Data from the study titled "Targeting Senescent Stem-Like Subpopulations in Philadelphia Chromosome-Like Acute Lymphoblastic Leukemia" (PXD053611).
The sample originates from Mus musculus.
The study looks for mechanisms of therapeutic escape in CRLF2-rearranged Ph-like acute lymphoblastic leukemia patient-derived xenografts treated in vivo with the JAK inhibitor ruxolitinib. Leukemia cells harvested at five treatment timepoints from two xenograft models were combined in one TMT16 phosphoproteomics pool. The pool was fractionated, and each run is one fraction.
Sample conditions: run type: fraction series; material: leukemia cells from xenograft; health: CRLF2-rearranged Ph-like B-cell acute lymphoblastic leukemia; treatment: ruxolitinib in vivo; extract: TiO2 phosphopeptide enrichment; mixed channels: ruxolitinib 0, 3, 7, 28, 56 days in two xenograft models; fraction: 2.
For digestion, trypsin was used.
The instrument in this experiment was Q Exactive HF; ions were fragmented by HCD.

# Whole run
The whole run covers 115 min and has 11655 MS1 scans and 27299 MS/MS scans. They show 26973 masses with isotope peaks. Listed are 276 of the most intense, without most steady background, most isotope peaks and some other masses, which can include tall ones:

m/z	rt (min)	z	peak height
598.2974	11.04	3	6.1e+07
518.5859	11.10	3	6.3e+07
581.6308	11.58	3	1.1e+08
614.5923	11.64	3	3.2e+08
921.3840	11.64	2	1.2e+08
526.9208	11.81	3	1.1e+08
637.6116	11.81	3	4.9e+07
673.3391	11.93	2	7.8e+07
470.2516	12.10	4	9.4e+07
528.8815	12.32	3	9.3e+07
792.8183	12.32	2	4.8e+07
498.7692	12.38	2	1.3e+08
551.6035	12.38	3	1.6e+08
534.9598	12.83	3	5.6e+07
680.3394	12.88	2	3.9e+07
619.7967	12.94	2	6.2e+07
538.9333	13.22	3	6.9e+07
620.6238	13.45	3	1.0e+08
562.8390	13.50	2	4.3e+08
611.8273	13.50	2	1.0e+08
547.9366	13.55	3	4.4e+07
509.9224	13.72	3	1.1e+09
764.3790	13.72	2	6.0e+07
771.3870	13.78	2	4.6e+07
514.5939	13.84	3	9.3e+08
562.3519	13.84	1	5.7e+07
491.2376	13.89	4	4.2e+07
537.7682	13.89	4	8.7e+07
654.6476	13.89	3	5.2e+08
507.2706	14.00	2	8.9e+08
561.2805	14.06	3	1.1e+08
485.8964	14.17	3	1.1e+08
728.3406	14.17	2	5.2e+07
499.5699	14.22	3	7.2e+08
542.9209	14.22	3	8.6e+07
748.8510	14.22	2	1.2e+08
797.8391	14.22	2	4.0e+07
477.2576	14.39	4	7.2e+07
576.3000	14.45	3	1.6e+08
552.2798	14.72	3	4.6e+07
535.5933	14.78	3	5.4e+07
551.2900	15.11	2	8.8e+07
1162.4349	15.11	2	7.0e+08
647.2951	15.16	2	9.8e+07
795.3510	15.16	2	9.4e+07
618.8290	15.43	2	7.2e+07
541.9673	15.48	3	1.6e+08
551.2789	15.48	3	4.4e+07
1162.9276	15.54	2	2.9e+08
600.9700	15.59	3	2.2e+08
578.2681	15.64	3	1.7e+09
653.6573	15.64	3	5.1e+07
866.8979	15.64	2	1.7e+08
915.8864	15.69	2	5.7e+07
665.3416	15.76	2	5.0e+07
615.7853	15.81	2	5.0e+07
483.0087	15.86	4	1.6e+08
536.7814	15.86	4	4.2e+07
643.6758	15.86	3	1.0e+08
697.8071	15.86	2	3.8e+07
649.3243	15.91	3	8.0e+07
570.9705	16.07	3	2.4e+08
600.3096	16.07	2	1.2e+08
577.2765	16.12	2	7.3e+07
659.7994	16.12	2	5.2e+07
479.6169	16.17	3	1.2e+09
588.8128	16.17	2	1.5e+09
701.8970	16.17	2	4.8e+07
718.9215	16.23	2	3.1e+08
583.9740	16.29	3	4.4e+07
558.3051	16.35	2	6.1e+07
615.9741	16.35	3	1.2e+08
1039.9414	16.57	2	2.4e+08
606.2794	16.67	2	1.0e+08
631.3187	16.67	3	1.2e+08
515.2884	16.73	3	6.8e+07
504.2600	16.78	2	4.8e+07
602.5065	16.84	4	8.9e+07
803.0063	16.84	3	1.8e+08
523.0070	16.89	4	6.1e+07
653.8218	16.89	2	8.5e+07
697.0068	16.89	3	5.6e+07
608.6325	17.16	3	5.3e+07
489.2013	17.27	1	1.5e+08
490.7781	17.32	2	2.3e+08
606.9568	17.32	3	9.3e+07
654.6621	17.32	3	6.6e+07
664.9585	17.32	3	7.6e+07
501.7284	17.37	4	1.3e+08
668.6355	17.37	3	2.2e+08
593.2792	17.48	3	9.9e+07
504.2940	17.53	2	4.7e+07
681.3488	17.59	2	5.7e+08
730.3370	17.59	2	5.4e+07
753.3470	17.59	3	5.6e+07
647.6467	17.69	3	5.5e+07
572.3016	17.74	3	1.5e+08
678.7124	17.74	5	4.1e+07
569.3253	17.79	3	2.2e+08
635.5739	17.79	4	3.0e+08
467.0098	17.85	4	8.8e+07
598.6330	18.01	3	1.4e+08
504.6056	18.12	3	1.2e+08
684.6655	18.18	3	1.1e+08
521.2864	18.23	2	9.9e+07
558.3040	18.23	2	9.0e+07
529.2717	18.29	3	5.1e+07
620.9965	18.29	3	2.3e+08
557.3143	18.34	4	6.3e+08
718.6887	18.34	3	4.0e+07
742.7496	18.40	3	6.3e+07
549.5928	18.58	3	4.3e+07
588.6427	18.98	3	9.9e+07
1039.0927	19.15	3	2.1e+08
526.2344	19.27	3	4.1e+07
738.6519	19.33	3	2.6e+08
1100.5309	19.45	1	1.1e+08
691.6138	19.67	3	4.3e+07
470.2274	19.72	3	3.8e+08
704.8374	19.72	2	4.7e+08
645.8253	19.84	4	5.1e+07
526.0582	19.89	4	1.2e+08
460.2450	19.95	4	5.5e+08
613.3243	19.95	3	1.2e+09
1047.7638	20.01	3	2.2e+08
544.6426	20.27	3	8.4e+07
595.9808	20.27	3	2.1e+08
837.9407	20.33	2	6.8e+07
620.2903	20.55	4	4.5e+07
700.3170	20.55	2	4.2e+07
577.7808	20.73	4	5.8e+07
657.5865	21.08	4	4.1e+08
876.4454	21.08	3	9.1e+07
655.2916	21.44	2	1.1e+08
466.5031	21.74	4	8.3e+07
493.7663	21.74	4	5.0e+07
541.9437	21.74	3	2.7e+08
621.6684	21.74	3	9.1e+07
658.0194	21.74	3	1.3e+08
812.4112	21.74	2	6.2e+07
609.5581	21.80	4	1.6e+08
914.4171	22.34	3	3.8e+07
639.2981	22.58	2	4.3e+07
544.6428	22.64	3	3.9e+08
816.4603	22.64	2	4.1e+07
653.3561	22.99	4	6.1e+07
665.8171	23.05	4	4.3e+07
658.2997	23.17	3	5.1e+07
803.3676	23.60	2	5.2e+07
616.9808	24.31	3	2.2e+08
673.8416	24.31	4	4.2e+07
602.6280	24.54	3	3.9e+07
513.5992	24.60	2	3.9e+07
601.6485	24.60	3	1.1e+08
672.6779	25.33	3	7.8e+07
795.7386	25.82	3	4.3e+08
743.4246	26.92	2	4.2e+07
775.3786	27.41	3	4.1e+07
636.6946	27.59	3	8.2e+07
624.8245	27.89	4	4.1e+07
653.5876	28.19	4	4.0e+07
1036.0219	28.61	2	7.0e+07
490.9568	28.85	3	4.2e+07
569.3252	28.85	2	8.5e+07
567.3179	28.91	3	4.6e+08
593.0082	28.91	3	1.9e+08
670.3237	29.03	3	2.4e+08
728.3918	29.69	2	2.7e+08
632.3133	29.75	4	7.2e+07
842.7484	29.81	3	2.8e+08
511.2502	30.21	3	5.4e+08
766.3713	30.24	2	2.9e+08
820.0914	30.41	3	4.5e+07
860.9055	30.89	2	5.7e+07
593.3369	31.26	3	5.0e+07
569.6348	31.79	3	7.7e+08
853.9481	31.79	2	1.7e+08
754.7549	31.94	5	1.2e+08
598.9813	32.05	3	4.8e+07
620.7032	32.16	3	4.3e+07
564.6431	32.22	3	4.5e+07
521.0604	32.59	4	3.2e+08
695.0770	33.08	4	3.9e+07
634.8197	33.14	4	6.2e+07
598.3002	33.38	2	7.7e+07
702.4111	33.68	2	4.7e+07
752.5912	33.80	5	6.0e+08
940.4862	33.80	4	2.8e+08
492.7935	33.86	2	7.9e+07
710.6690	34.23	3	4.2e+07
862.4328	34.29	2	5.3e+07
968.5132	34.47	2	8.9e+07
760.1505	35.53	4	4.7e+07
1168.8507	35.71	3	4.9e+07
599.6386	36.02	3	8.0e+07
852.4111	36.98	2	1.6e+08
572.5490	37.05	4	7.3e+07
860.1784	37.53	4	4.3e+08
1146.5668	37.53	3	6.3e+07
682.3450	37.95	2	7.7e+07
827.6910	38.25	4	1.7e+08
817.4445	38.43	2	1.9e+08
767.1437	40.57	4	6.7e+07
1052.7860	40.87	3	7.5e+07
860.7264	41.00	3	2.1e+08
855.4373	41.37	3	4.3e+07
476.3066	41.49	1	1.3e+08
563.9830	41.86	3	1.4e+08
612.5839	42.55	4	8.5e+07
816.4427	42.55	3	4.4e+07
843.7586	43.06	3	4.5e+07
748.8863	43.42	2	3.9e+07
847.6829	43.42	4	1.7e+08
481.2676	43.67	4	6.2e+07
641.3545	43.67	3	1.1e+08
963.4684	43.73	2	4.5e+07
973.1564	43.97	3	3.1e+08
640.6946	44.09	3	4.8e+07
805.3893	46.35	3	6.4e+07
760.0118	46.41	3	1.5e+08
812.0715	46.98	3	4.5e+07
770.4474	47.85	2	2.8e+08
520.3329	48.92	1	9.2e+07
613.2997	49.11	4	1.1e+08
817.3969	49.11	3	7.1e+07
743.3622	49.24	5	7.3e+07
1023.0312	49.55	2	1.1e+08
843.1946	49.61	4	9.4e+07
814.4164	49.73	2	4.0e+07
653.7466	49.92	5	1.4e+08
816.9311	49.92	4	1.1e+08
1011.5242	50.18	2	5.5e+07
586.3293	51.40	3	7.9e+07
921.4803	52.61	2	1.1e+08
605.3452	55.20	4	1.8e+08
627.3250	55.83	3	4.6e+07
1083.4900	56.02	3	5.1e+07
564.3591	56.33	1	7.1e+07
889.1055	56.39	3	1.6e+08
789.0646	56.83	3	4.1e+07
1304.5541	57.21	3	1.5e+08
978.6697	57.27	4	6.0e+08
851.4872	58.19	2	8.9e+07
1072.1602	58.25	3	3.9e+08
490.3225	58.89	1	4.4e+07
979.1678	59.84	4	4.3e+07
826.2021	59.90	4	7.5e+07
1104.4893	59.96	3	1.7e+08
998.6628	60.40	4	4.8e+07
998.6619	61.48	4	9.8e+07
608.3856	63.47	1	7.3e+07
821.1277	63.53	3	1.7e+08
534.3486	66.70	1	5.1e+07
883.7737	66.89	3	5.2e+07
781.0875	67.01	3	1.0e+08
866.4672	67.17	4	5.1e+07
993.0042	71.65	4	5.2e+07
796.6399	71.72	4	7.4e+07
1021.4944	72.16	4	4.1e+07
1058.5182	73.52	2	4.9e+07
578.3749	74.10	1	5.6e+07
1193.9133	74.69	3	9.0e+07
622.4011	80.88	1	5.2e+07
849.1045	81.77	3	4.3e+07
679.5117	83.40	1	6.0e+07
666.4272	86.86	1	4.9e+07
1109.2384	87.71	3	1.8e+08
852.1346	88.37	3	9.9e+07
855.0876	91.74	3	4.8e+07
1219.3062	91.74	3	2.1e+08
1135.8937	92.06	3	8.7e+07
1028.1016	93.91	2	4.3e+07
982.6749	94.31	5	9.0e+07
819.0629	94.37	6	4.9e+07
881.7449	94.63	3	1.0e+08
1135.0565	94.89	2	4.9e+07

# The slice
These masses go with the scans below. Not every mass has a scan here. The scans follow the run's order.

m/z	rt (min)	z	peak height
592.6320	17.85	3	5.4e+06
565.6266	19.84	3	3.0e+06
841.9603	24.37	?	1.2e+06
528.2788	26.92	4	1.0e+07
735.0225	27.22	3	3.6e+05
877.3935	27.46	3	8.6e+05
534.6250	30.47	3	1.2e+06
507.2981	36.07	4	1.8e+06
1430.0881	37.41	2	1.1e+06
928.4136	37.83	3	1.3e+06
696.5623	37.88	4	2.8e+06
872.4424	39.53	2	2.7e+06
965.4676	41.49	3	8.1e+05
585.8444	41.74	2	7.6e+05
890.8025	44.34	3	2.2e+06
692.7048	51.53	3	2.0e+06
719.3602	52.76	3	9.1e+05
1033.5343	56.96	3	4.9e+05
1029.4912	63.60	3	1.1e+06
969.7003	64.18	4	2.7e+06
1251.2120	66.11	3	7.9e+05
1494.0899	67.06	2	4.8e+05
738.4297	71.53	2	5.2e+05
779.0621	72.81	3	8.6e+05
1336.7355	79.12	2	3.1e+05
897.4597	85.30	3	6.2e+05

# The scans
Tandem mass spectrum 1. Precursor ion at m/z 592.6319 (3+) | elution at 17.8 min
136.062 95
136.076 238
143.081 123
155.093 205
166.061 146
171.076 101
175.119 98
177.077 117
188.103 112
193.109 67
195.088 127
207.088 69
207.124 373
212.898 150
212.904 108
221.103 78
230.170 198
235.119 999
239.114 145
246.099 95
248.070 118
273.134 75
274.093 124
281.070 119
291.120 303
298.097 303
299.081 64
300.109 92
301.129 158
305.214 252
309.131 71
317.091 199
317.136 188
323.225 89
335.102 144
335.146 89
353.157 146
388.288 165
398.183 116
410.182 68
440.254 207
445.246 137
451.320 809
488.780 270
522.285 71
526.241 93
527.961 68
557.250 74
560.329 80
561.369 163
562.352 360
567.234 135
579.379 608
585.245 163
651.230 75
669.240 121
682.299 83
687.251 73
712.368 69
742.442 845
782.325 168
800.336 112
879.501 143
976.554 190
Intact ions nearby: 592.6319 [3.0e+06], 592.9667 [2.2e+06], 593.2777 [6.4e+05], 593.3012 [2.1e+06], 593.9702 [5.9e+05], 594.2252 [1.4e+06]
ID: NTHC(cam)SSLPHYQK(tmtpro)
Reliability: 99%
Peaks accounted for: 136.076 -> imm(Y) | 188.103 -> a2 | 305.214 -> whole tag | 317.091 -> internal C(cam)SS-H2O | 335.102 -> internal C(cam)SS | 335.146 -> b3-H2O | 353.157 -> b3 | 398.183 -> internal PHY | 440.254 -> y4 2+ | 451.320 -> y1 | 488.780 -> y5 2+ | 526.241 -> internal PHYQ | 561.369 -> y2-H2O | 562.352 -> y2-NH3 | 579.379 -> y2 | 669.240 -> b6-H2O | 687.251 -> b6 | 712.368 -> y9 2+ | 742.442 -> y3 | 782.325 -> b7-H2O | 800.336 -> b7 | 879.501 -> y4 | 976.554 -> y5

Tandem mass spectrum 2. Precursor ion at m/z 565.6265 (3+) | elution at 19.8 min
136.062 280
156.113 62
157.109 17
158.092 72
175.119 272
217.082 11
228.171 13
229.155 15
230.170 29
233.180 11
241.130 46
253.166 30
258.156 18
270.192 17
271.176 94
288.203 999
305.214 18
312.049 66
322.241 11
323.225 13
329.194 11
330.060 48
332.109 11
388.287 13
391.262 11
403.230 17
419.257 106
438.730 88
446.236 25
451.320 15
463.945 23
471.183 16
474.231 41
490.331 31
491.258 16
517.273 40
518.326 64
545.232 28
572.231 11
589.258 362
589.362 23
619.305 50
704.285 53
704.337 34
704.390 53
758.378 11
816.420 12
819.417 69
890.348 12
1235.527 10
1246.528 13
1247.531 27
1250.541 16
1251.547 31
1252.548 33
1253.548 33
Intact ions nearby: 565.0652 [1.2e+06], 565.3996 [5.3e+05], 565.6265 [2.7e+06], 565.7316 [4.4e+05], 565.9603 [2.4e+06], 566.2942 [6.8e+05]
ID: (tmtpro)-NVADDTRSEDLR
Reliability: 99%
Peaks accounted for: 157.109 -> y1-H2O | 158.092 -> y1-NH3 | 175.119 -> y1 | 217.082 -> internal DT | 258.156 -> internal TR | 270.192 -> y2-H2O | 271.176 -> y2-NH3 | 288.203 -> y2 | 305.214 -> whole tag | 332.109 -> internal DDT | 391.262 -> a1 | 403.230 -> y3 | 419.257 -> b1 | 438.730 -> y7 2+ | 474.231 -> internal TRSE | 490.331 -> a2 | 518.326 -> b2 | 589.362 -> b3 | 619.305 -> y5 | 704.337 -> b10 2+ | 704.390 -> b4 | 758.378 -> y6-NH3 | 819.417 -> b5

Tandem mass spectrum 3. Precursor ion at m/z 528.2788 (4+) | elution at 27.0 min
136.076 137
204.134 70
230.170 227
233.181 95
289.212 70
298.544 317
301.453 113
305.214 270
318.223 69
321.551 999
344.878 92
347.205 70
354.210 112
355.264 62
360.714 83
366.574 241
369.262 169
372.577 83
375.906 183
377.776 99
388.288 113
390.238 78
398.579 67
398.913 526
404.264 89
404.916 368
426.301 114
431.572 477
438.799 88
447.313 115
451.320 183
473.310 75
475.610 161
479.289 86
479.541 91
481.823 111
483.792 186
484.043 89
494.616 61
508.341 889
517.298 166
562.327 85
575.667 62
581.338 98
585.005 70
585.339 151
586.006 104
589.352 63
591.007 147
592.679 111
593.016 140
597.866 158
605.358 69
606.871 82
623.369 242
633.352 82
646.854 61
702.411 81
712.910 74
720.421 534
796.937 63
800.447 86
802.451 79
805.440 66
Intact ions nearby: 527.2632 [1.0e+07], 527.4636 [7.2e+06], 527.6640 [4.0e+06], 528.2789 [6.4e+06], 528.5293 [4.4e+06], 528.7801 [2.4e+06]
ID: (tmtpro)-K(tmtpro)RS(ph)YS(ph)PDGK(tmtpro)
Reliability: 75%
Alternatives: (tmtpro)-K(tmtpro)RS(ph)Y(ph)SPDGK(tmtpro), probability 15%; (tmtpro)-K(tmtpro)RSY(ph)S(ph)PDGK(tmtpro), probability 10%
Peaks accounted for, assuming the first: 136.076 -> imm(Y) | 298.544 -> b2 3+ | 305.214 -> whole tag | 354.210 -> b3 3+ | 360.714 -> y4 2+ | 369.262 -> b1 2+ | 438.799 -> b2-NH3 2+ | 447.313 -> b2 2+ | 451.320 -> y1 | 481.823 -> b3-H3PO4 2+ | 508.341 -> y2 | 605.358 -> y3-H2O | 623.369 -> y3 | 646.854 -> b5-H3PO4 2+ | 702.411 -> y4-H2O | 720.421 -> y4

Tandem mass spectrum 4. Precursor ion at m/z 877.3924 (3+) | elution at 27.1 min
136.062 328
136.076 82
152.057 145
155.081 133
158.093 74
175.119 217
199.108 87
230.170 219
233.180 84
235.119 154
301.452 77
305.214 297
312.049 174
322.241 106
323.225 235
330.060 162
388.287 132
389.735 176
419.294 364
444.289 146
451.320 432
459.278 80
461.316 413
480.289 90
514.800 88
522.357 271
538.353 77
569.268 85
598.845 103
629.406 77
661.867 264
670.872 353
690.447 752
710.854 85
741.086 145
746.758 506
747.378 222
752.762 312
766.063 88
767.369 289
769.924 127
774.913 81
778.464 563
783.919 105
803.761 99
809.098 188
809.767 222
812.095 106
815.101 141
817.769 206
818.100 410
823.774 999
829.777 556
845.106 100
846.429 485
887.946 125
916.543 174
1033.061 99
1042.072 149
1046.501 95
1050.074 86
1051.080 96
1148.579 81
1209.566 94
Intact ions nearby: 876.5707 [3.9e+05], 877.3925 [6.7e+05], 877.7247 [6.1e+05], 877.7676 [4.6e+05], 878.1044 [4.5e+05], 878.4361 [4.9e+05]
ID: (tmtpro)-RVS(ph)SSRS(ph)VS(ph)GS(ph)PEPAAK(tmtpro)
Reliability: 20%
Alternatives: (tmtpro)-RVSS(ph)SRS(ph)VS(ph)GS(ph)PEPAAK(tmtpro), probability 15%; (tmtpro)-RVSSS(ph)RS(ph)VS(ph)GS(ph)PEPAAK(tmtpro), probability 15%; (tmtpro)-RVS(ph)S(ph)SRSVS(ph)GS(ph)PEPAAK(tmtpro), probability 5%
Peaks accounted for, assuming the first: 305.214 -> whole tag | 451.320 -> y1 | 461.316 -> b1 | 480.289 -> b6-H3PO4 2+ | 522.357 -> y2 | 629.406 -> b3-H3PO4 | 690.447 -> y4 | 916.543 -> y6

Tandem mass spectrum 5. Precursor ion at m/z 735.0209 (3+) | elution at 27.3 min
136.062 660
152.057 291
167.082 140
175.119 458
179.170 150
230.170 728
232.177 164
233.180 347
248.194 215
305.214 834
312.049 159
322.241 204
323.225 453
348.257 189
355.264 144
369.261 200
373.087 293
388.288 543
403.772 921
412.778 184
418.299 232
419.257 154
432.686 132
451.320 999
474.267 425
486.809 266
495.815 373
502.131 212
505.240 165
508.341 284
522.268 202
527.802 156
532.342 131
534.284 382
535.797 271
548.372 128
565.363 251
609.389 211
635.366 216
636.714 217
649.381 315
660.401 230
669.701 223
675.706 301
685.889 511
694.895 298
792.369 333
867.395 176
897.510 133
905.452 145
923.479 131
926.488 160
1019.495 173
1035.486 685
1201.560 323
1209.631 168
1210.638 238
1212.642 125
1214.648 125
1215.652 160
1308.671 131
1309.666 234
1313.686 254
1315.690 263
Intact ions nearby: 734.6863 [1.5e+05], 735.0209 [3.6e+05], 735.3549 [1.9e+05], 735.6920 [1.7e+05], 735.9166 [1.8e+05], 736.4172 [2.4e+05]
ID: (tmtpro)-K(tmtpro)S(ph)PS(ph)PAGGGSSPYSR
Reliability: 90%
Peaks accounted for: 175.119 -> y1 | 305.214 -> whole tag | 369.261 -> b1 2+ | 403.772 -> b2-H3PO4 2+ | 505.240 -> y4-NH3 | 522.268 -> y4 | 535.797 -> b4-H3PO4 2+ | 792.369 -> y8-H2O | 867.395 -> y9 | 1035.486 -> y11 | 1201.560 -> y13-H3PO4

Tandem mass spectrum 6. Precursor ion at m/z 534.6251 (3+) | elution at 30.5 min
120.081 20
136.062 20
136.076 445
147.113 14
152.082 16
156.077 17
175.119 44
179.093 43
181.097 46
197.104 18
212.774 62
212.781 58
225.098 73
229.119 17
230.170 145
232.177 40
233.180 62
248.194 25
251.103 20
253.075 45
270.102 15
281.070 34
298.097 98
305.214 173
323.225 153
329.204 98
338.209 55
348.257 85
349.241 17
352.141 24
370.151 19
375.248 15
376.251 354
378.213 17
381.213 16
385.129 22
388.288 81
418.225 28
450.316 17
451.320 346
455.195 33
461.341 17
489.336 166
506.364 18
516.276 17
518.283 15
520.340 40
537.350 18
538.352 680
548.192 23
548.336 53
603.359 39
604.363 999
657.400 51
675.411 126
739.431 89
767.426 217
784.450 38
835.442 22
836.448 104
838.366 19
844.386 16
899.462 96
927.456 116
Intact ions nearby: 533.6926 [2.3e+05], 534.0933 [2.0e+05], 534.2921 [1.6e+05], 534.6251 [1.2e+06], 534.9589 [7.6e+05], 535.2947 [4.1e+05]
ID: (tmtpro)-ALDYC(cam)HSK(tmtpro)
Reliability: 99%
Peaks accounted for: 136.076 -> imm(Y) | 197.104 -> internal HS-CO | 225.098 -> internal HS | 229.119 -> internal LD | 270.102 -> internal C(cam)H-CO | 298.097 -> internal C(cam)H | 305.214 -> whole tag | 329.204 -> y3-H2O 2+ | 338.209 -> y3 2+ | 348.257 -> a1 | 376.251 -> b1 | 385.129 -> internal C(cam)HS | 418.225 -> y4 2+ | 451.320 -> y1 | 461.341 -> a2 | 489.336 -> b2 | 520.340 -> y2-H2O | 538.352 -> y2 | 548.192 -> internal YC(cam)HS | 604.363 -> b3 | 657.400 -> y3-H2O | 675.411 -> y3 | 739.431 -> a4 | 767.426 -> b4 | 835.442 -> y4 | 899.462 -> a5 | 927.456 -> b5

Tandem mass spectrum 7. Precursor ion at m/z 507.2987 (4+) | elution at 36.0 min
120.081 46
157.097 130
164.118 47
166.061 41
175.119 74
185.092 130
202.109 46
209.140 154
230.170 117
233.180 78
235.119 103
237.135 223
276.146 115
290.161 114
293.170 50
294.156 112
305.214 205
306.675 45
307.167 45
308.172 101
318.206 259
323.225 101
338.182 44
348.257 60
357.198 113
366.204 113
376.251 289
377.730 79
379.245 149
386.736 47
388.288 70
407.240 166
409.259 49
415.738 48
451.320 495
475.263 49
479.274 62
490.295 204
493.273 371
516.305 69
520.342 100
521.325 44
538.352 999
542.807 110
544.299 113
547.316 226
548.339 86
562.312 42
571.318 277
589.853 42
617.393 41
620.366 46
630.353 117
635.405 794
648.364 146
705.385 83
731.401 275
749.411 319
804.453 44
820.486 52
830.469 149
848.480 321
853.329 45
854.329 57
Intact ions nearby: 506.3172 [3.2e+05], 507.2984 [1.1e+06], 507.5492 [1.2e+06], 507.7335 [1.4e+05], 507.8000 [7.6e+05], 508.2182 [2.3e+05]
ID: (tmtpro)-ANGTTVHVGIHPSK(tmtpro)
Reliability: 99%
Peaks accounted for: 157.097 -> internal VG | 185.092 -> internal PS | 209.140 -> internal VH-CO | 235.119 -> internal HP | 237.135 -> internal VH | 294.156 -> internal HVG | 305.214 -> whole tag | 308.172 -> internal GIH | 318.206 -> y3 2+ | 338.182 -> internal TVH | 348.257 -> a1 | 376.251 -> b1 | 377.730 -> y4-H2O 2+ | 386.736 -> y4 2+ | 407.240 -> internal HVGI | 451.320 -> y1 | 490.295 -> b2 | 493.273 -> b7 2+ | 520.342 -> y2-H2O | 521.325 -> y7 2+ | 538.352 -> y2 | 542.807 -> b8 2+ | 547.316 -> b3 | 562.312 -> b9-H2O 2+ | 571.318 -> b9 2+ | 589.853 -> y8 2+ | 617.393 -> y3-H2O | 620.366 -> a4 | 630.353 -> b4-H2O | 635.405 -> y3 | 648.364 -> b4 | 731.401 -> b5-H2O | 749.411 -> b5 | 820.486 -> a6 | 830.469 -> b6-H2O | 848.480 -> b6

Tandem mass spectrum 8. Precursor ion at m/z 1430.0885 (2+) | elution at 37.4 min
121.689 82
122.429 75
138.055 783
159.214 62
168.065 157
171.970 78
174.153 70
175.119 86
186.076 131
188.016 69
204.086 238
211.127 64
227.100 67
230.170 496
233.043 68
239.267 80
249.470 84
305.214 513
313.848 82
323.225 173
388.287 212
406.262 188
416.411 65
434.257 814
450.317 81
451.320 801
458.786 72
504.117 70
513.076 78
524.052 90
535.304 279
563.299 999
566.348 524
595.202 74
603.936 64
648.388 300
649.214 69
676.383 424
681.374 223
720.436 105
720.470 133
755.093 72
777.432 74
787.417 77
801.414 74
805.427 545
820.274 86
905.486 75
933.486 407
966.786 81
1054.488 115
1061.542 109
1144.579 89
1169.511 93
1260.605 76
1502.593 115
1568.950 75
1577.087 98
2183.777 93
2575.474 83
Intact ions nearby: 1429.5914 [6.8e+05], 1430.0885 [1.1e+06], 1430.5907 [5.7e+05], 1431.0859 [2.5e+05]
ID: (tmtpro)-EELEQQT(ph)DGDC(cam)DEEDDDK(tmtpro) with an M+1 precursor
Reliability: 99%
Peaks accounted for: 305.214 -> whole tag | 406.262 -> a1 | 434.257 -> b1 | 451.320 -> y1 | 535.304 -> a2 | 563.299 -> b2 | 566.348 -> y2 | 648.388 -> a3 | 676.383 -> b3 | 681.374 -> y3 | 777.432 -> a4 | 787.417 -> b4-H2O | 805.427 -> b4 | 905.486 -> a5 | 933.486 -> b5 | 1054.488 -> y6 | 1061.542 -> b6 | 1144.579 -> b7-H3PO4 | 1169.511 -> y7

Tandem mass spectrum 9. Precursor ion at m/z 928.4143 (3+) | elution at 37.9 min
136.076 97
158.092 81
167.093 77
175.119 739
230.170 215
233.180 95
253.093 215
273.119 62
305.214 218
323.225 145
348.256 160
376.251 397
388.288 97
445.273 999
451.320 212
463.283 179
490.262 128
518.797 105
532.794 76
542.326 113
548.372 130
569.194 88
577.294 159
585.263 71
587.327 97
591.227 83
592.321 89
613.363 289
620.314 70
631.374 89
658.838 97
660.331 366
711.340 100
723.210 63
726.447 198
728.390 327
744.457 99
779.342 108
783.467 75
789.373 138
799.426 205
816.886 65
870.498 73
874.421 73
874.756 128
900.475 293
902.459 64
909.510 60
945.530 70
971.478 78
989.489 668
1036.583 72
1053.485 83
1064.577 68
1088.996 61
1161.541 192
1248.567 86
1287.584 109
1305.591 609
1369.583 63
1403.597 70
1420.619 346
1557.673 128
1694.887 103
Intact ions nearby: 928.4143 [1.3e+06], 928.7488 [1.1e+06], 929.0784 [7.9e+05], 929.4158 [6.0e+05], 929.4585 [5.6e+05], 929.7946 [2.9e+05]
ID: (tmtpro)-AS(ph)PALGSGHHDGSGDSLEM(ox)SSLDR
Reliability: 95%
Peaks accounted for: 158.092 -> y1-NH3 | 175.119 -> y1 | 273.119 -> y2-NH3 | 305.214 -> whole tag | 348.256 -> a1 | 376.251 -> b1 | 445.273 -> b2-H3PO4 | 490.262 -> y4 | 532.794 -> b9-H3PO4 2+ | 542.326 -> b3-H3PO4 | 577.294 -> y5 | 613.363 -> b4-H3PO4 | 658.838 -> b11-H3PO4 2+ | 660.331 -> y6-CH4SO | 711.340 -> b4 | 726.447 -> b5-H3PO4 | 783.467 -> b6-H3PO4 | 789.373 -> y7-CH4SO | 816.886 -> b15-H3PO4 2+ | 870.498 -> b7-H3PO4 | 902.459 -> y8-CH4SO | 989.489 -> y9-CH4SO | 1053.485 -> y9 | 1064.577 -> b9-H3PO4 | 1161.541 -> y11-CH4SO | 1248.567 -> y12-CH4SO | 1305.591 -> y13-CH4SO | 1369.583 -> y13 | 1420.619 -> y14-CH4SO | 1557.673 -> y15-CH4SO

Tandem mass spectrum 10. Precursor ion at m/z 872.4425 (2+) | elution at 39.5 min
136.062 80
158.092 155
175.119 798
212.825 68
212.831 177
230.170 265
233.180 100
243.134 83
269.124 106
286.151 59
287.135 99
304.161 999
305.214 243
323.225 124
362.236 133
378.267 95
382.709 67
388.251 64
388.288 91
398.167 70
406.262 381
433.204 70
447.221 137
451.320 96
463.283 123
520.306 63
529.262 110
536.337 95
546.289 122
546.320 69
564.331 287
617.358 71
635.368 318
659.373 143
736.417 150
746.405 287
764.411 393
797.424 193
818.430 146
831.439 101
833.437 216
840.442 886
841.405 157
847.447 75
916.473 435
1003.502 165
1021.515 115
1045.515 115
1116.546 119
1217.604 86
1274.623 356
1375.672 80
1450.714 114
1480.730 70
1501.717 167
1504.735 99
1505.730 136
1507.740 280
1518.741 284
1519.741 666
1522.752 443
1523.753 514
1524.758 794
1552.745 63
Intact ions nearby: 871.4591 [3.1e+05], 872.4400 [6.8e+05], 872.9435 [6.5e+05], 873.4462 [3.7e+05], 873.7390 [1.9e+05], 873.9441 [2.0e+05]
ID: (tmtpro)-TGTAEM(ox)SSILEER
Reliability: 99%
Peaks accounted for: 158.092 -> y1-NH3 | 175.119 -> y1 | 286.151 -> y2-H2O | 287.135 -> y2-NH3 | 304.161 -> y2 | 305.214 -> whole tag | 378.267 -> a1 | 406.262 -> b1 | 433.204 -> y3 | 463.283 -> b2 | 529.262 -> y4-NH3 | 536.337 -> a3 | 546.289 -> y4 | 546.320 -> b3-H2O | 564.331 -> b3 | 617.358 -> b4-H2O | 635.368 -> b4 | 659.373 -> y5 | 736.417 -> a5 | 746.405 -> y6 | 764.411 -> b5 | 833.437 -> y7 | 840.442 -> parent-CH4SO 2+ | 847.447 -> b6-CH4SO | 916.473 -> y8-CH4SO | 1021.515 -> b8-CH4SO | 1045.515 -> y9-CH4SO | 1116.546 -> y10-CH4SO | 1217.604 -> y11-CH4SO | 1274.623 -> y12-CH4SO

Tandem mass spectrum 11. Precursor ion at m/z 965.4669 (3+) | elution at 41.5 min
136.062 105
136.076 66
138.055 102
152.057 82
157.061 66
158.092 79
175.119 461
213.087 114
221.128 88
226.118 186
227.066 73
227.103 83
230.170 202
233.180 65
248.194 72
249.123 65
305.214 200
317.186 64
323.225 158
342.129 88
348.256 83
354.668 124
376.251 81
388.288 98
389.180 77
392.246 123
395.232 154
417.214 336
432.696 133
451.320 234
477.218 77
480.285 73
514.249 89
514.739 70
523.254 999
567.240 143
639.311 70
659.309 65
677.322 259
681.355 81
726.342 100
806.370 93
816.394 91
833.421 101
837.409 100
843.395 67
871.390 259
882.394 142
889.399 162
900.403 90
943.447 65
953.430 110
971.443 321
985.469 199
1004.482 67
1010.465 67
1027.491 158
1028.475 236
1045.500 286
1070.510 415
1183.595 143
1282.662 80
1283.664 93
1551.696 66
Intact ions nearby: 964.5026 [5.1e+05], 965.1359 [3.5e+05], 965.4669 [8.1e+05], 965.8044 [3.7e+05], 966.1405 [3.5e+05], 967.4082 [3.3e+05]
ID: (tmtpro)-SC(cam)SSSSAVIVPQPEDPDRANTSER with an M+1 precursor
Reliability: 98%
Peaks accounted for: 158.092 -> y1-NH3 | 175.119 -> y1 | 213.087 -> internal DP | 226.118 -> internal PQ | 227.103 -> internal PE | 305.214 -> whole tag | 342.129 -> internal PED | 392.246 -> b1 | 417.214 -> y7 2+ | 514.249 -> y9-H2O 2+ | 514.739 -> y9-NH3 2+ | 523.254 -> y9 2+ | 567.240 -> internal PQPED | 639.311 -> b3 | 659.309 -> y6-H2O | 677.322 -> y6 | 726.342 -> b4 | 806.370 -> y14 2+ | 816.394 -> y7-NH3 | 833.421 -> y7 | 882.394 -> b6-H2O | 900.403 -> b6 | 943.447 -> a7 | 953.430 -> b7-H2O | 971.443 -> b7 | 1027.491 -> y9-H2O | 1028.475 -> y9-NH3 | 1045.500 -> y9 | 1070.510 -> b8 | 1183.595 -> b9 | 1282.662 -> b10 | 1283.664 -> b10 isotope

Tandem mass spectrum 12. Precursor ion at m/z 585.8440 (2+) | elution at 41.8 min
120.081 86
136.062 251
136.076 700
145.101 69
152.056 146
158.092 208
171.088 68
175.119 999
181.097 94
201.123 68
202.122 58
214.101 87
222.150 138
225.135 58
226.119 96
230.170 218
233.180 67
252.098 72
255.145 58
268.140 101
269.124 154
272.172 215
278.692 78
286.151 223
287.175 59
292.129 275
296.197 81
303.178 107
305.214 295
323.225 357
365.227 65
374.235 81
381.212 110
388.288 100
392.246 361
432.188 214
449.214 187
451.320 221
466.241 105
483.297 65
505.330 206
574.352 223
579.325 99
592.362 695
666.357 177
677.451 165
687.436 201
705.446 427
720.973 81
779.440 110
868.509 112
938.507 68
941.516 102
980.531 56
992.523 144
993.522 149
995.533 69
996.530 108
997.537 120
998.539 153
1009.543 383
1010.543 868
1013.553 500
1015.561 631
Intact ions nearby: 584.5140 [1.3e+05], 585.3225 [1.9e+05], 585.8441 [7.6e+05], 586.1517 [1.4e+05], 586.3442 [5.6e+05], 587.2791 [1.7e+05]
ID: (tmtpro)-SISLYQR
Reliability: 99%
Peaks accounted for: 136.076 -> imm(Y) | 158.092 -> y1-NH3 | 175.119 -> y1 | 201.123 -> internal IS | 286.151 -> y2-NH3 | 292.129 -> internal YQ | 303.178 -> y2 | 305.214 -> whole tag | 392.246 -> b1 | 449.214 -> y3-NH3 | 466.241 -> y3 | 505.330 -> b2 | 574.352 -> b3-H2O | 579.325 -> y4 | 592.362 -> b3 | 666.357 -> y5 | 677.451 -> a4 | 687.436 -> b4-H2O | 705.446 -> b4 | 779.440 -> y6 | 868.509 -> b5

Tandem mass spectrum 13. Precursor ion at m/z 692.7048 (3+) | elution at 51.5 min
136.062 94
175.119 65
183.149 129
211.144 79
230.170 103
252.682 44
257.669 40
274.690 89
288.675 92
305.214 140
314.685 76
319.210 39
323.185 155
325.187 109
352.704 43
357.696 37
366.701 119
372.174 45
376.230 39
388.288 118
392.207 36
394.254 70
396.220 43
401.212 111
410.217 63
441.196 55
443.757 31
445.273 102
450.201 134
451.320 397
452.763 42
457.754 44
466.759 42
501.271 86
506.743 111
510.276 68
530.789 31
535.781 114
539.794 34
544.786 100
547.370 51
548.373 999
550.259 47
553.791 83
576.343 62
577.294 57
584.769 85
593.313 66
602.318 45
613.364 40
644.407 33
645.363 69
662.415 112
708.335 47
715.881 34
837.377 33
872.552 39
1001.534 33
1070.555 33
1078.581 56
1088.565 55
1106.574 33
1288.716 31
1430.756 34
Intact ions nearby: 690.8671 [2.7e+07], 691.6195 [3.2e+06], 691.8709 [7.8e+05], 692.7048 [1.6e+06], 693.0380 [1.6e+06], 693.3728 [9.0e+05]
ID: (tmtpro)-RDS(ph)SSLSSPLNPK(tmtpro)
Reliability: 99%
Peaks accounted for: 183.149 -> internal PL-CO | 211.144 -> internal PL | 274.690 -> y2 2+ | 288.675 -> b2 2+ | 305.214 -> whole tag | 323.185 -> b3-H3PO4 2+ | 325.187 -> internal PLN | 366.701 -> b4-H3PO4 2+ | 372.174 -> b3 2+ | 410.217 -> b5-H3PO4 2+ | 450.201 -> b5-H2O 2+ | 451.320 -> y1 | 466.759 -> b6-H3PO4 2+ | 506.743 -> b6-H2O 2+ | 510.276 -> b7-H3PO4 2+ | 548.373 -> y2 | 550.259 -> b7-H2O 2+ | 553.791 -> b8-H3PO4 2+ | 576.343 -> b2 | 602.318 -> b9-H3PO4 2+ | 644.407 -> y3-H2O | 645.363 -> b3-H3PO4 | 662.415 -> y3 | 715.881 -> b11-H3PO4 2+ | 872.552 -> y5 | 1106.574 -> b8-H3PO4 | 1430.756 -> b11-H3PO4

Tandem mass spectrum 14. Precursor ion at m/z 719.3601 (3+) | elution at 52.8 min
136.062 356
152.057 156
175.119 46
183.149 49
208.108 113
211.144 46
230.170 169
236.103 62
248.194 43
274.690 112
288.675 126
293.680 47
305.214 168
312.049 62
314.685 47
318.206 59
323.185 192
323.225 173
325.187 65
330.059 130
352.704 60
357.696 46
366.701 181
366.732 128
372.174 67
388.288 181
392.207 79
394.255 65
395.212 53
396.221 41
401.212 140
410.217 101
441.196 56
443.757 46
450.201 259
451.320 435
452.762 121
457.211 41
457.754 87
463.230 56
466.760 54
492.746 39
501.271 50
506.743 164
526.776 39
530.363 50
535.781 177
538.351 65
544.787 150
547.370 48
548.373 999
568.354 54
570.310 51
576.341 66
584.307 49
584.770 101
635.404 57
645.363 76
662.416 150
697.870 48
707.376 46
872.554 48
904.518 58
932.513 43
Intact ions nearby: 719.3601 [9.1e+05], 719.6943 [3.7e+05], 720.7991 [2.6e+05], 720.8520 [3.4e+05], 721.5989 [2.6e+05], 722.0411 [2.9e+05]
Compared with scan 13, the neutral mass is about 79.97 Da heavier. Shared peaks include scan 13's b2, b2 2+, b3 2+, y1, y2, y2 2+, y3 and y5.
ID: (tmtpro)-RDS(ph)SSLSS(ph)PLNPK(tmtpro)
Reliability: 70%
Alternatives: (tmtpro)-RDS(ph)SSLS(ph)SPLNPK(tmtpro), probability 20%; (tmtpro)-RDS(ph)SS(ph)LSSPLNPK(tmtpro), probability 5%
Peaks accounted for, assuming the first: 183.149 -> internal PL-CO | 211.144 -> internal PL | 274.690 -> y2 2+ | 288.675 -> b2 2+ | 305.214 -> whole tag | 323.185 -> b3-H3PO4 2+ | 325.187 -> internal PLN | 366.701 -> b4-H3PO4 2+ | 372.174 -> b3 2+ | 410.217 -> b5-H3PO4 2+ | 450.201 -> b5-H2O 2+ | 451.320 -> y1 | 466.760 -> b6-H3PO4 2+ | 506.743 -> b6-H2O 2+ | 530.363 -> y2-H2O | 548.373 -> y2 | 576.341 -> b2 | 645.363 -> b3-H3PO4 | 662.416 -> y3 | 707.376 -> y10 2+ | 872.554 -> y5 | 932.513 -> b6-H3PO4

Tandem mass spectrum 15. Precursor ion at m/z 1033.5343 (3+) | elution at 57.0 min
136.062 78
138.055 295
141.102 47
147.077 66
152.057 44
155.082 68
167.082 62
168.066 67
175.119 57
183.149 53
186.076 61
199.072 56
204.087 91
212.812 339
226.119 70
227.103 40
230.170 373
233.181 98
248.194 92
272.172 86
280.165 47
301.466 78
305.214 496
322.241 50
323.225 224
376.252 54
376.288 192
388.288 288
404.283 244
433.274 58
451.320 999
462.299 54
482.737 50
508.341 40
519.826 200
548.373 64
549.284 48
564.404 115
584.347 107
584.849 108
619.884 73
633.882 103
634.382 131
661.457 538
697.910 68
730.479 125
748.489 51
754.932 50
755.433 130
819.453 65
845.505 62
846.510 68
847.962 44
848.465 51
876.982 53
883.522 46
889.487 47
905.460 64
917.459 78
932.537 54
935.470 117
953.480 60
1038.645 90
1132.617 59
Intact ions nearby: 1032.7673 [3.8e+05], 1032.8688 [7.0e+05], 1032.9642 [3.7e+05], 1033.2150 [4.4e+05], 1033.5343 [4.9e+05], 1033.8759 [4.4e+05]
ID: (tmtpro)-VSK(tmtpro)DEVQNEGTAAESDS(ph)PLK(tmtpro) with an M+2 precursor
Reliability: 75%
Alternatives: (tmtpro)-VSK(tmtpro)DEVQNEGTAAES(ph)DSPLK(tmtpro) with an M+2 precursor, probability 20%
Peaks accounted for, assuming the first: 305.214 -> whole tag | 376.288 -> a1 | 404.283 -> b1 | 451.320 -> y1 | 519.826 -> b4 2+ | 564.404 -> y2 | 584.347 -> b5 2+ | 584.849 -> b5 2+ isotope | 633.882 -> b6 2+ | 634.382 -> b6 2+ isotope | 661.457 -> y3 | 697.910 -> b7 2+ | 730.479 -> y4-H3PO4 | 754.932 -> b8 2+ | 755.433 -> b8 2+ isotope | 819.453 -> b9 2+ | 845.505 -> y5-H3PO4 | 846.510 -> y5-H3PO4 isotope | 847.962 -> b10 2+ | 848.465 -> b10 2+ isotope | 889.487 -> b11-H2O 2+ | 932.537 -> y6-H3PO4 | 1038.645 -> b4 | 1132.617 -> y8-H3PO4

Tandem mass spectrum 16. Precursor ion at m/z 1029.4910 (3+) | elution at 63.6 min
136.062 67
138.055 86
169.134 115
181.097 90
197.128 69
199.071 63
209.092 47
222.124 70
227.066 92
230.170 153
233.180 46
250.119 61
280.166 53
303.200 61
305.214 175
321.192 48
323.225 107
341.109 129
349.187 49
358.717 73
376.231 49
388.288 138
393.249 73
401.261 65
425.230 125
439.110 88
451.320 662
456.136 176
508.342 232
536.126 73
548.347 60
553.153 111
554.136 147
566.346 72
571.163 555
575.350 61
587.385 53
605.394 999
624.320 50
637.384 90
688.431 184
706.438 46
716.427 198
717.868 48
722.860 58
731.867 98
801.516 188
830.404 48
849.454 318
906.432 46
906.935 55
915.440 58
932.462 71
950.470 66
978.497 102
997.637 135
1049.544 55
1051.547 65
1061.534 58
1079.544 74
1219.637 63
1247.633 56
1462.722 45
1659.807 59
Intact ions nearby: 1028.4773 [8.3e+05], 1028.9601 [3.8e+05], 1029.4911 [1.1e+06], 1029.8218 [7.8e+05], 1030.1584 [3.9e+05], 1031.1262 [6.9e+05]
ID: (tmtpro)-SRWDETPASQM(ox)GGST(ph)PVLT(ph)PGK(tmtpro)
Reliability: 75%
Alternatives: (tmtpro)-SRWDETPASQM(ox)GGS(ph)TPVLT(ph)PGK(tmtpro), probability 20%
Peaks accounted for, assuming the first: 169.134 -> internal PV-CO | 197.128 -> internal PV | 303.200 -> y3 2+ | 305.214 -> whole tag | 401.261 -> y5-H3PO4 2+ | 425.230 -> b4 2+ | 451.320 -> y1 | 508.342 -> y2 | 548.347 -> b2 | 587.385 -> y3-H2O | 605.394 -> y3 | 624.320 -> b8 2+ | 688.431 -> y4-H3PO4 | 706.438 -> a3 | 722.860 -> b10-H2O 2+ | 731.867 -> b10 2+ | 801.516 -> y5-H3PO4 | 849.454 -> b4 | 978.497 -> b5 | 997.637 -> y7-H3PO4 | 1051.547 -> a6 | 1061.534 -> b6-H2O | 1079.544 -> b6 | 1219.637 -> a8 | 1247.633 -> b8 | 1462.722 -> b10 | 1659.807 -> b13-CH4SO

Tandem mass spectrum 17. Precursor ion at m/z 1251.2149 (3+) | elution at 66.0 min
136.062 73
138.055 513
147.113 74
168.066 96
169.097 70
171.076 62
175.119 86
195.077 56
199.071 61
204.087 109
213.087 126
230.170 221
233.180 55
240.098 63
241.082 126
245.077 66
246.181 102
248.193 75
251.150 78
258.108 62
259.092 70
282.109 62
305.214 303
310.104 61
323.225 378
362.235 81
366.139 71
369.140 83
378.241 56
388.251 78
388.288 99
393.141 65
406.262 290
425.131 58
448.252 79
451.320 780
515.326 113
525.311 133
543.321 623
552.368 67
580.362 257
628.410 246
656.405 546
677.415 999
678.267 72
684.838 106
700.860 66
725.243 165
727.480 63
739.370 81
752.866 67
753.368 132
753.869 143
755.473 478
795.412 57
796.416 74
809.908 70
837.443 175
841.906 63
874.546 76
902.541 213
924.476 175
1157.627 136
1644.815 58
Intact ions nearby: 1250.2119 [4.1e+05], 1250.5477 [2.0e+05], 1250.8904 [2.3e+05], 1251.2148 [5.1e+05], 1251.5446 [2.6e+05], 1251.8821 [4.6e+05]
ID: (tmtpro)-THIVFAS(ph)DNES(ph)ETEETSTQEQSC(cam)PEK(tmtpro)
Reliability: 25%
Alternatives: (tmtpro)-THIVFAS(ph)DNESETEETS(ph)TQEQSC(cam)PEK(tmtpro), probability 20%; (tmtpro)-THIVFAS(ph)DNESET(ph)EETSTQEQSC(cam)PEK(tmtpro), probability 15%; (tmtpro)-THIVFAS(ph)DNESETEET(ph)STQEQSC(cam)PEK(tmtpro), probability 10%
Peaks accounted for, assuming the first: 240.098 -> internal QE-H2O | 241.082 -> internal EE-H2O | 251.150 -> internal HI | 258.108 -> internal QE | 259.092 -> internal EE | 305.214 -> whole tag | 378.241 -> b4 2+ | 406.262 -> b1 | 451.320 -> y1 | 515.326 -> a2 | 525.311 -> b2-H2O | 543.321 -> b2 | 580.362 -> y2 | 628.410 -> a3 | 656.405 -> b3 | 677.415 -> y3 | 700.860 -> b10-H3PO4 2+ | 727.480 -> a4 | 755.473 -> b4 | 837.443 -> y4 | 874.546 -> a5 | 902.541 -> b5 | 924.476 -> y5 | 1157.627 -> b8-H3PO4

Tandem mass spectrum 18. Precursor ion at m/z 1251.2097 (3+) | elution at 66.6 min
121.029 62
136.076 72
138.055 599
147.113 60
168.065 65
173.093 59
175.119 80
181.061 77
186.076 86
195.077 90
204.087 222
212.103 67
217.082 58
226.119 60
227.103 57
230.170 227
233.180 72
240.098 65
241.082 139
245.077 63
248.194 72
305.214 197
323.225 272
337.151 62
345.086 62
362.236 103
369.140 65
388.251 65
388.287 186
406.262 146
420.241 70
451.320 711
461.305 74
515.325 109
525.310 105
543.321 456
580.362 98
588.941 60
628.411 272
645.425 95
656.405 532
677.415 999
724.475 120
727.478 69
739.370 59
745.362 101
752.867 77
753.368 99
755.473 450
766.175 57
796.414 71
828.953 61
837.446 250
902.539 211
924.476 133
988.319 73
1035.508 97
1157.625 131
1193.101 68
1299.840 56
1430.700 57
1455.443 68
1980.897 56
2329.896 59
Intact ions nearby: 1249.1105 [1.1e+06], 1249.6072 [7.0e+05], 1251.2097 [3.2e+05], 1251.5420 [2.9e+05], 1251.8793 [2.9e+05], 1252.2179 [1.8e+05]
ID: (tmtpro)-THIVFAS(ph)DNES(ph)ETEETSTQEQSC(cam)PEK(tmtpro)
Reliability: 15%
Alternatives: (tmtpro)-THIVFASDNESETEET(ph)S(ph)TQEQSC(cam)PEK(tmtpro), probability 10%; (tmtpro)-THIVFASDNESETEETS(ph)T(ph)QEQSC(cam)PEK(tmtpro), probability 10%; (tmtpro)-THIVFAS(ph)DNESETEETS(ph)TQEQSC(cam)PEK(tmtpro), probability 10%
Peaks accounted for, assuming the first: 227.103 -> internal PE | 305.214 -> whole tag | 406.262 -> b1 | 451.320 -> y1 | 515.325 -> a2 | 525.310 -> b2-H2O | 543.321 -> b2 | 580.362 -> y2 | 628.411 -> a3 | 656.405 -> b3 | 677.415 -> y3 | 727.478 -> a4 | 755.473 -> b4 | 837.446 -> y4 | 902.539 -> b5 | 924.476 -> y5 | 1035.508 -> y6-NH3 | 1157.625 -> b8-H3PO4

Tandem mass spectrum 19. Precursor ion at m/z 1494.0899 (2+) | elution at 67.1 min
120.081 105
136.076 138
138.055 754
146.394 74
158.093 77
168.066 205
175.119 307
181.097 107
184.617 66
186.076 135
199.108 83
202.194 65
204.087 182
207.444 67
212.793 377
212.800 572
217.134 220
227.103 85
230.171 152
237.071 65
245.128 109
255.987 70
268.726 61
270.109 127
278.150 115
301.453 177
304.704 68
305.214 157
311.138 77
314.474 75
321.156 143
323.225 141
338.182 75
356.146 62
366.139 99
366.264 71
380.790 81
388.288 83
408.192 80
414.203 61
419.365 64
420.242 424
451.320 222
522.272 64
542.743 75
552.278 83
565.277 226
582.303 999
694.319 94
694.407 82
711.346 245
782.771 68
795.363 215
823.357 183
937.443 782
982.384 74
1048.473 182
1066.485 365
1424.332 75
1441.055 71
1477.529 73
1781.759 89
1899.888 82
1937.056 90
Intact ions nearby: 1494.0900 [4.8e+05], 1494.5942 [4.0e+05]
ID: (tmtpro)-DC(cam)NES(ph)TDNDELEDEPEEPFYR
Reliability: 65%
Alternatives: (tmtpro)-DC(cam)NEST(ph)DNDELEDEPEEPFYR, probability 30%
Peaks accounted for, assuming the first: 120.081 -> imm(F) | 136.076 -> imm(Y) | 158.093 -> y1-NH3 | 175.119 -> y1 | 199.108 -> internal EP-CO | 217.134 -> internal PF-CO | 227.103 -> internal EP | 245.128 -> internal PF | 305.214 -> whole tag | 311.138 -> internal FY | 321.156 -> y2-NH3 | 338.182 -> y2 | 356.146 -> internal EPE | 408.192 -> internal PFY | 420.242 -> b1 | 552.278 -> a2 | 565.277 -> y4-NH3 | 582.303 -> y4 | 694.319 -> b3 | 711.346 -> y5 | 795.363 -> a4 | 823.357 -> b4 | 937.443 -> y7 | 1048.473 -> y8-H2O | 1066.485 -> y8 | 1781.759 -> y14

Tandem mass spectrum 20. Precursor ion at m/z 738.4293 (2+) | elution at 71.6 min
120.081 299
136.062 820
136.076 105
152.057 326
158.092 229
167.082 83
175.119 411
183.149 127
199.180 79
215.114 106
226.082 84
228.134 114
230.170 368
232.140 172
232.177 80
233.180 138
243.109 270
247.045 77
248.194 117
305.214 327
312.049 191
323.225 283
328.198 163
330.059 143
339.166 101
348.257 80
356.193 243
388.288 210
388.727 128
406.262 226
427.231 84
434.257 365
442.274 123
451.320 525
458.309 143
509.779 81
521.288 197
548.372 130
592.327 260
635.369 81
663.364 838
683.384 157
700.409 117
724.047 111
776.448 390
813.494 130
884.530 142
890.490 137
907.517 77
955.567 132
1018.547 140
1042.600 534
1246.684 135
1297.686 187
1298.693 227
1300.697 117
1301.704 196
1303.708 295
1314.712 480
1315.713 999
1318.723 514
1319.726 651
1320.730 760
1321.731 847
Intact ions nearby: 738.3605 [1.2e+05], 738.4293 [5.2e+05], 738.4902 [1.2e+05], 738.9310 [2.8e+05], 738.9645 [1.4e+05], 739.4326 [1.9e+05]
ID: (tmtpro)-ESAAINQILGR
Reliability: 99%
Peaks accounted for: 158.092 -> y1-NH3 | 175.119 -> y1 | 215.114 -> y2-NH3 | 232.140 -> y2 | 305.214 -> whole tag | 328.198 -> y3-NH3 | 356.193 -> internal INQ | 406.262 -> a1 | 427.231 -> internal AINQ | 434.257 -> b1 | 458.309 -> y4 | 521.288 -> b2 | 592.327 -> b3 | 635.369 -> a4 | 663.364 -> b4 | 683.384 -> y6-NH3 | 700.409 -> y6 | 776.448 -> b5 | 813.494 -> y7 | 884.530 -> y8 | 890.490 -> b6 | 955.567 -> y9 | 1018.547 -> b7 | 1042.600 -> y10

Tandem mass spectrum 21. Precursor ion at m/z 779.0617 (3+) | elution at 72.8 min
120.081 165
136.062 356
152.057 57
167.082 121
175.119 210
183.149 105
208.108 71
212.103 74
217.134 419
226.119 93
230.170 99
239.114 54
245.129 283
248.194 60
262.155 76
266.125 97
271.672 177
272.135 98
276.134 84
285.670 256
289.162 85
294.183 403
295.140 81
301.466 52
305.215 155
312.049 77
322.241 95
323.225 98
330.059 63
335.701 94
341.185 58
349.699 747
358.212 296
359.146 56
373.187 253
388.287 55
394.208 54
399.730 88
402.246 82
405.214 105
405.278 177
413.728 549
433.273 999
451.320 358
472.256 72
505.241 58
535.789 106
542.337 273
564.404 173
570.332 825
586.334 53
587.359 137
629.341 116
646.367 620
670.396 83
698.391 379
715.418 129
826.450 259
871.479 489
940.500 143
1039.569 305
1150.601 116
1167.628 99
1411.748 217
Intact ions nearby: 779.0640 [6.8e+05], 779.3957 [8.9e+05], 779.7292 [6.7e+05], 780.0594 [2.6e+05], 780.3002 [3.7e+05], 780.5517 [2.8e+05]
ID: (tmtpro)-QHQQPFQVS(ph)PQPFLNR
Reliability: 99%
Peaks accounted for: 120.081 -> imm(F) | 175.119 -> y1 | 217.134 -> internal PF-CO | 226.119 -> internal QP | 245.129 -> internal PF | 266.125 -> internal HQ | 272.135 -> y2-NH3 | 276.134 -> internal FQ | 285.670 -> b2 2+ | 289.162 -> y2 | 305.215 -> whole tag | 341.185 -> b3-NH3 2+ | 349.699 -> b3 2+ | 358.212 -> internal PFL | 373.187 -> internal QPF | 402.246 -> y3 | 405.214 -> b4-NH3 2+ | 405.278 -> a1 | 413.728 -> b4 2+ | 433.273 -> b1 | 472.256 -> internal PFQV | 535.789 -> b6 2+ | 542.337 -> a2 | 570.332 -> b2 | 629.341 -> y5-NH3 | 646.367 -> y5 | 670.396 -> a3 | 698.391 -> b3 | 826.450 -> b4 | 871.479 -> y7 | 940.500 -> y8-H3PO4 | 1039.569 -> y9-H3PO4 | 1167.628 -> y10-H3PO4 | 1411.748 -> y12-H3PO4

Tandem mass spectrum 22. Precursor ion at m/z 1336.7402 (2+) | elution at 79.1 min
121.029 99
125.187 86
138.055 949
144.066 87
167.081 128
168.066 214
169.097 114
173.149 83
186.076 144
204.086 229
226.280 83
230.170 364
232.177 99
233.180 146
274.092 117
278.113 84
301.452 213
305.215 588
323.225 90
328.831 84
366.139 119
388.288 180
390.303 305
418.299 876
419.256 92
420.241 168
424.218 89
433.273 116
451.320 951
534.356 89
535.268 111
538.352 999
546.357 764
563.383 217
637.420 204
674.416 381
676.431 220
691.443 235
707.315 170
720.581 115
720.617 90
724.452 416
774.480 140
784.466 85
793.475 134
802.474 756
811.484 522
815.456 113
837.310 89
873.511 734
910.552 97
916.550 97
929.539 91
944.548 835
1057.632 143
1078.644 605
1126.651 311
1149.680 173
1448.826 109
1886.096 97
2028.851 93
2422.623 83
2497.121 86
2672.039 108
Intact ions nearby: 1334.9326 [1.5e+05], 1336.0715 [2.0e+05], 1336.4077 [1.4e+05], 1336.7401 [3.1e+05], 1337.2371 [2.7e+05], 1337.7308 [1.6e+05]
ID: (tmtpro)-LQQQAALS(ph)PTTAPAVSSVSK(tmtpro)
Reliability: 90%
Peaks accounted for: 169.097 -> internal AP | 305.215 -> whole tag | 390.303 -> a1 | 418.299 -> b1 | 451.320 -> y1 | 538.352 -> y2 | 546.357 -> b2 | 637.420 -> y3 | 674.416 -> b3 | 724.452 -> y4 | 774.480 -> a4 | 784.466 -> b4-H2O | 793.475 -> y5-H2O | 802.474 -> b4 | 811.484 -> y5 | 873.511 -> b5 | 910.552 -> y6 | 916.550 -> a6 | 944.548 -> b6 | 1057.632 -> b7 | 1078.644 -> y8 | 1126.651 -> b8-H3PO4 | 1149.680 -> y9 | 1448.826 -> y12

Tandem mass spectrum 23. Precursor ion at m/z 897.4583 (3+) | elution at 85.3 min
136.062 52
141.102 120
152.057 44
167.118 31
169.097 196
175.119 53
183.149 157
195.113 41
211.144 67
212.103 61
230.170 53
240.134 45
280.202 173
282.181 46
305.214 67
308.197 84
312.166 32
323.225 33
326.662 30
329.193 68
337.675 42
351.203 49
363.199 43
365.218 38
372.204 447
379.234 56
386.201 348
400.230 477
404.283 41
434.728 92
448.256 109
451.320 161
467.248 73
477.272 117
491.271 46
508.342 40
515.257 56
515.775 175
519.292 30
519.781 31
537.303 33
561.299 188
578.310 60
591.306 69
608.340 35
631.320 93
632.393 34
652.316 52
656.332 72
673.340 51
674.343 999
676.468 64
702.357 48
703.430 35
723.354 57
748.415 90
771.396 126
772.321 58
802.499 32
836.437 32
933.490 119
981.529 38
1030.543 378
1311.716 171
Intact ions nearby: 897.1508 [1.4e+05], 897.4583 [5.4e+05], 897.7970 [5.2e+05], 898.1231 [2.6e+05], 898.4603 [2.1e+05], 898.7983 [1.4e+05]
ID: (tmtpro)-GDGGT(ph)PPIGTAAPALPPLAHDAPGR
Reliability: 99%
Peaks accounted for: 141.102 -> internal AP-CO | 167.118 -> internal PP-CO | 169.097 -> internal AP | 175.119 -> y1 | 183.149 -> internal PI-CO | 195.113 -> internal PP | 211.144 -> internal PI | 240.134 -> internal AAP | 282.181 -> internal PAL | 305.214 -> whole tag | 308.197 -> internal PPI | 312.166 -> y3-NH3 | 326.662 -> y6 2+ | 329.193 -> y3 | 365.218 -> internal PPIG | 379.234 -> internal PALP | 400.230 -> y4 | 467.248 -> y9 2+ | 515.257 -> y5 | 515.775 -> y10 2+ | 537.303 -> internal PPIGTA | 591.306 -> b4 | 631.320 -> internal PPLAHD | 652.316 -> y6 | 674.343 -> b5-H3PO4 | 723.354 -> y7 | 771.396 -> b6-H3PO4 | 772.321 -> b5 | 836.437 -> y8 | 933.490 -> y9 | 981.529 -> b8-H3PO4 | 1030.543 -> y10 | 1311.716 -> y13

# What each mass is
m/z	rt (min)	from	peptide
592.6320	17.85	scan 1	NTHC(cam)SSLPHYQK(tmtpro)
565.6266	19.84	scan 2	(tmtpro)-NVADDTRSEDLR
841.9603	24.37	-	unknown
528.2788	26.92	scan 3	(tmtpro)-K(tmtpro)RS(ph)YS(ph)PDGK(tmtpro) (site uncertain)
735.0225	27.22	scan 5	(tmtpro)-K(tmtpro)S(ph)PS(ph)PAGGGSSPYSR
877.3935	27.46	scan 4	(tmtpro)-RVS(ph)SSRS(ph)VS(ph)GS(ph)PEPAAK(tmtpro) (only a guess)
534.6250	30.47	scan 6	(tmtpro)-ALDYC(cam)HSK(tmtpro)
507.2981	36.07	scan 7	(tmtpro)-ANGTTVHVGIHPSK(tmtpro)
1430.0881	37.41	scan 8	(tmtpro)-EELEQQT(ph)DGDC(cam)DEEDDDK(tmtpro) with an M+1 precursor
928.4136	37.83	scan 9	(tmtpro)-AS(ph)PALGSGHHDGSGDSLEM(ox)SSLDR
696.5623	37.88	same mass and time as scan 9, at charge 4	(tmtpro)-AS(ph)PALGSGHHDGSGDSLEM(ox)SSLDR
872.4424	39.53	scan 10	(tmtpro)-TGTAEM(ox)SSILEER
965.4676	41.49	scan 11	(tmtpro)-SC(cam)SSSSAVIVPQPEDPDRANTSER with an M+1 precursor
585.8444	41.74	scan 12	(tmtpro)-SISLYQR
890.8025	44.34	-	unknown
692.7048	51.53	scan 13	(tmtpro)-RDS(ph)SSLSSPLNPK(tmtpro)
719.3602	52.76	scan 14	(tmtpro)-RDS(ph)SSLSS(ph)PLNPK(tmtpro) (site uncertain)
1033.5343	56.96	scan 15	(tmtpro)-VSK(tmtpro)DEVQNEGTAAESDS(ph)PLK(tmtpro) with an M+2 precursor (site uncertain)
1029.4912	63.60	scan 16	(tmtpro)-SRWDETPASQM(ox)GGST(ph)PVLT(ph)PGK(tmtpro) (site uncertain)
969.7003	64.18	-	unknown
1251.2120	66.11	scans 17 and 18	(tmtpro)-THIVFAS(ph)DNES(ph)ETEETSTQEQSC(cam)PEK(tmtpro) (only a guess)
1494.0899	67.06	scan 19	(tmtpro)-DC(cam)NES(ph)TDNDELEDEPEEPFYR (site uncertain)
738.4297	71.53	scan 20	(tmtpro)-ESAAINQILGR
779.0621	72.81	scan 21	(tmtpro)-QHQQPFQVS(ph)PQPFLNR
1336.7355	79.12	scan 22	(tmtpro)-LQQQAALS(ph)PTTAPAVSSVSK(tmtpro)
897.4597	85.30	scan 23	(tmtpro)-GDGGT(ph)PPIGTAAPALPPLAHDAPGR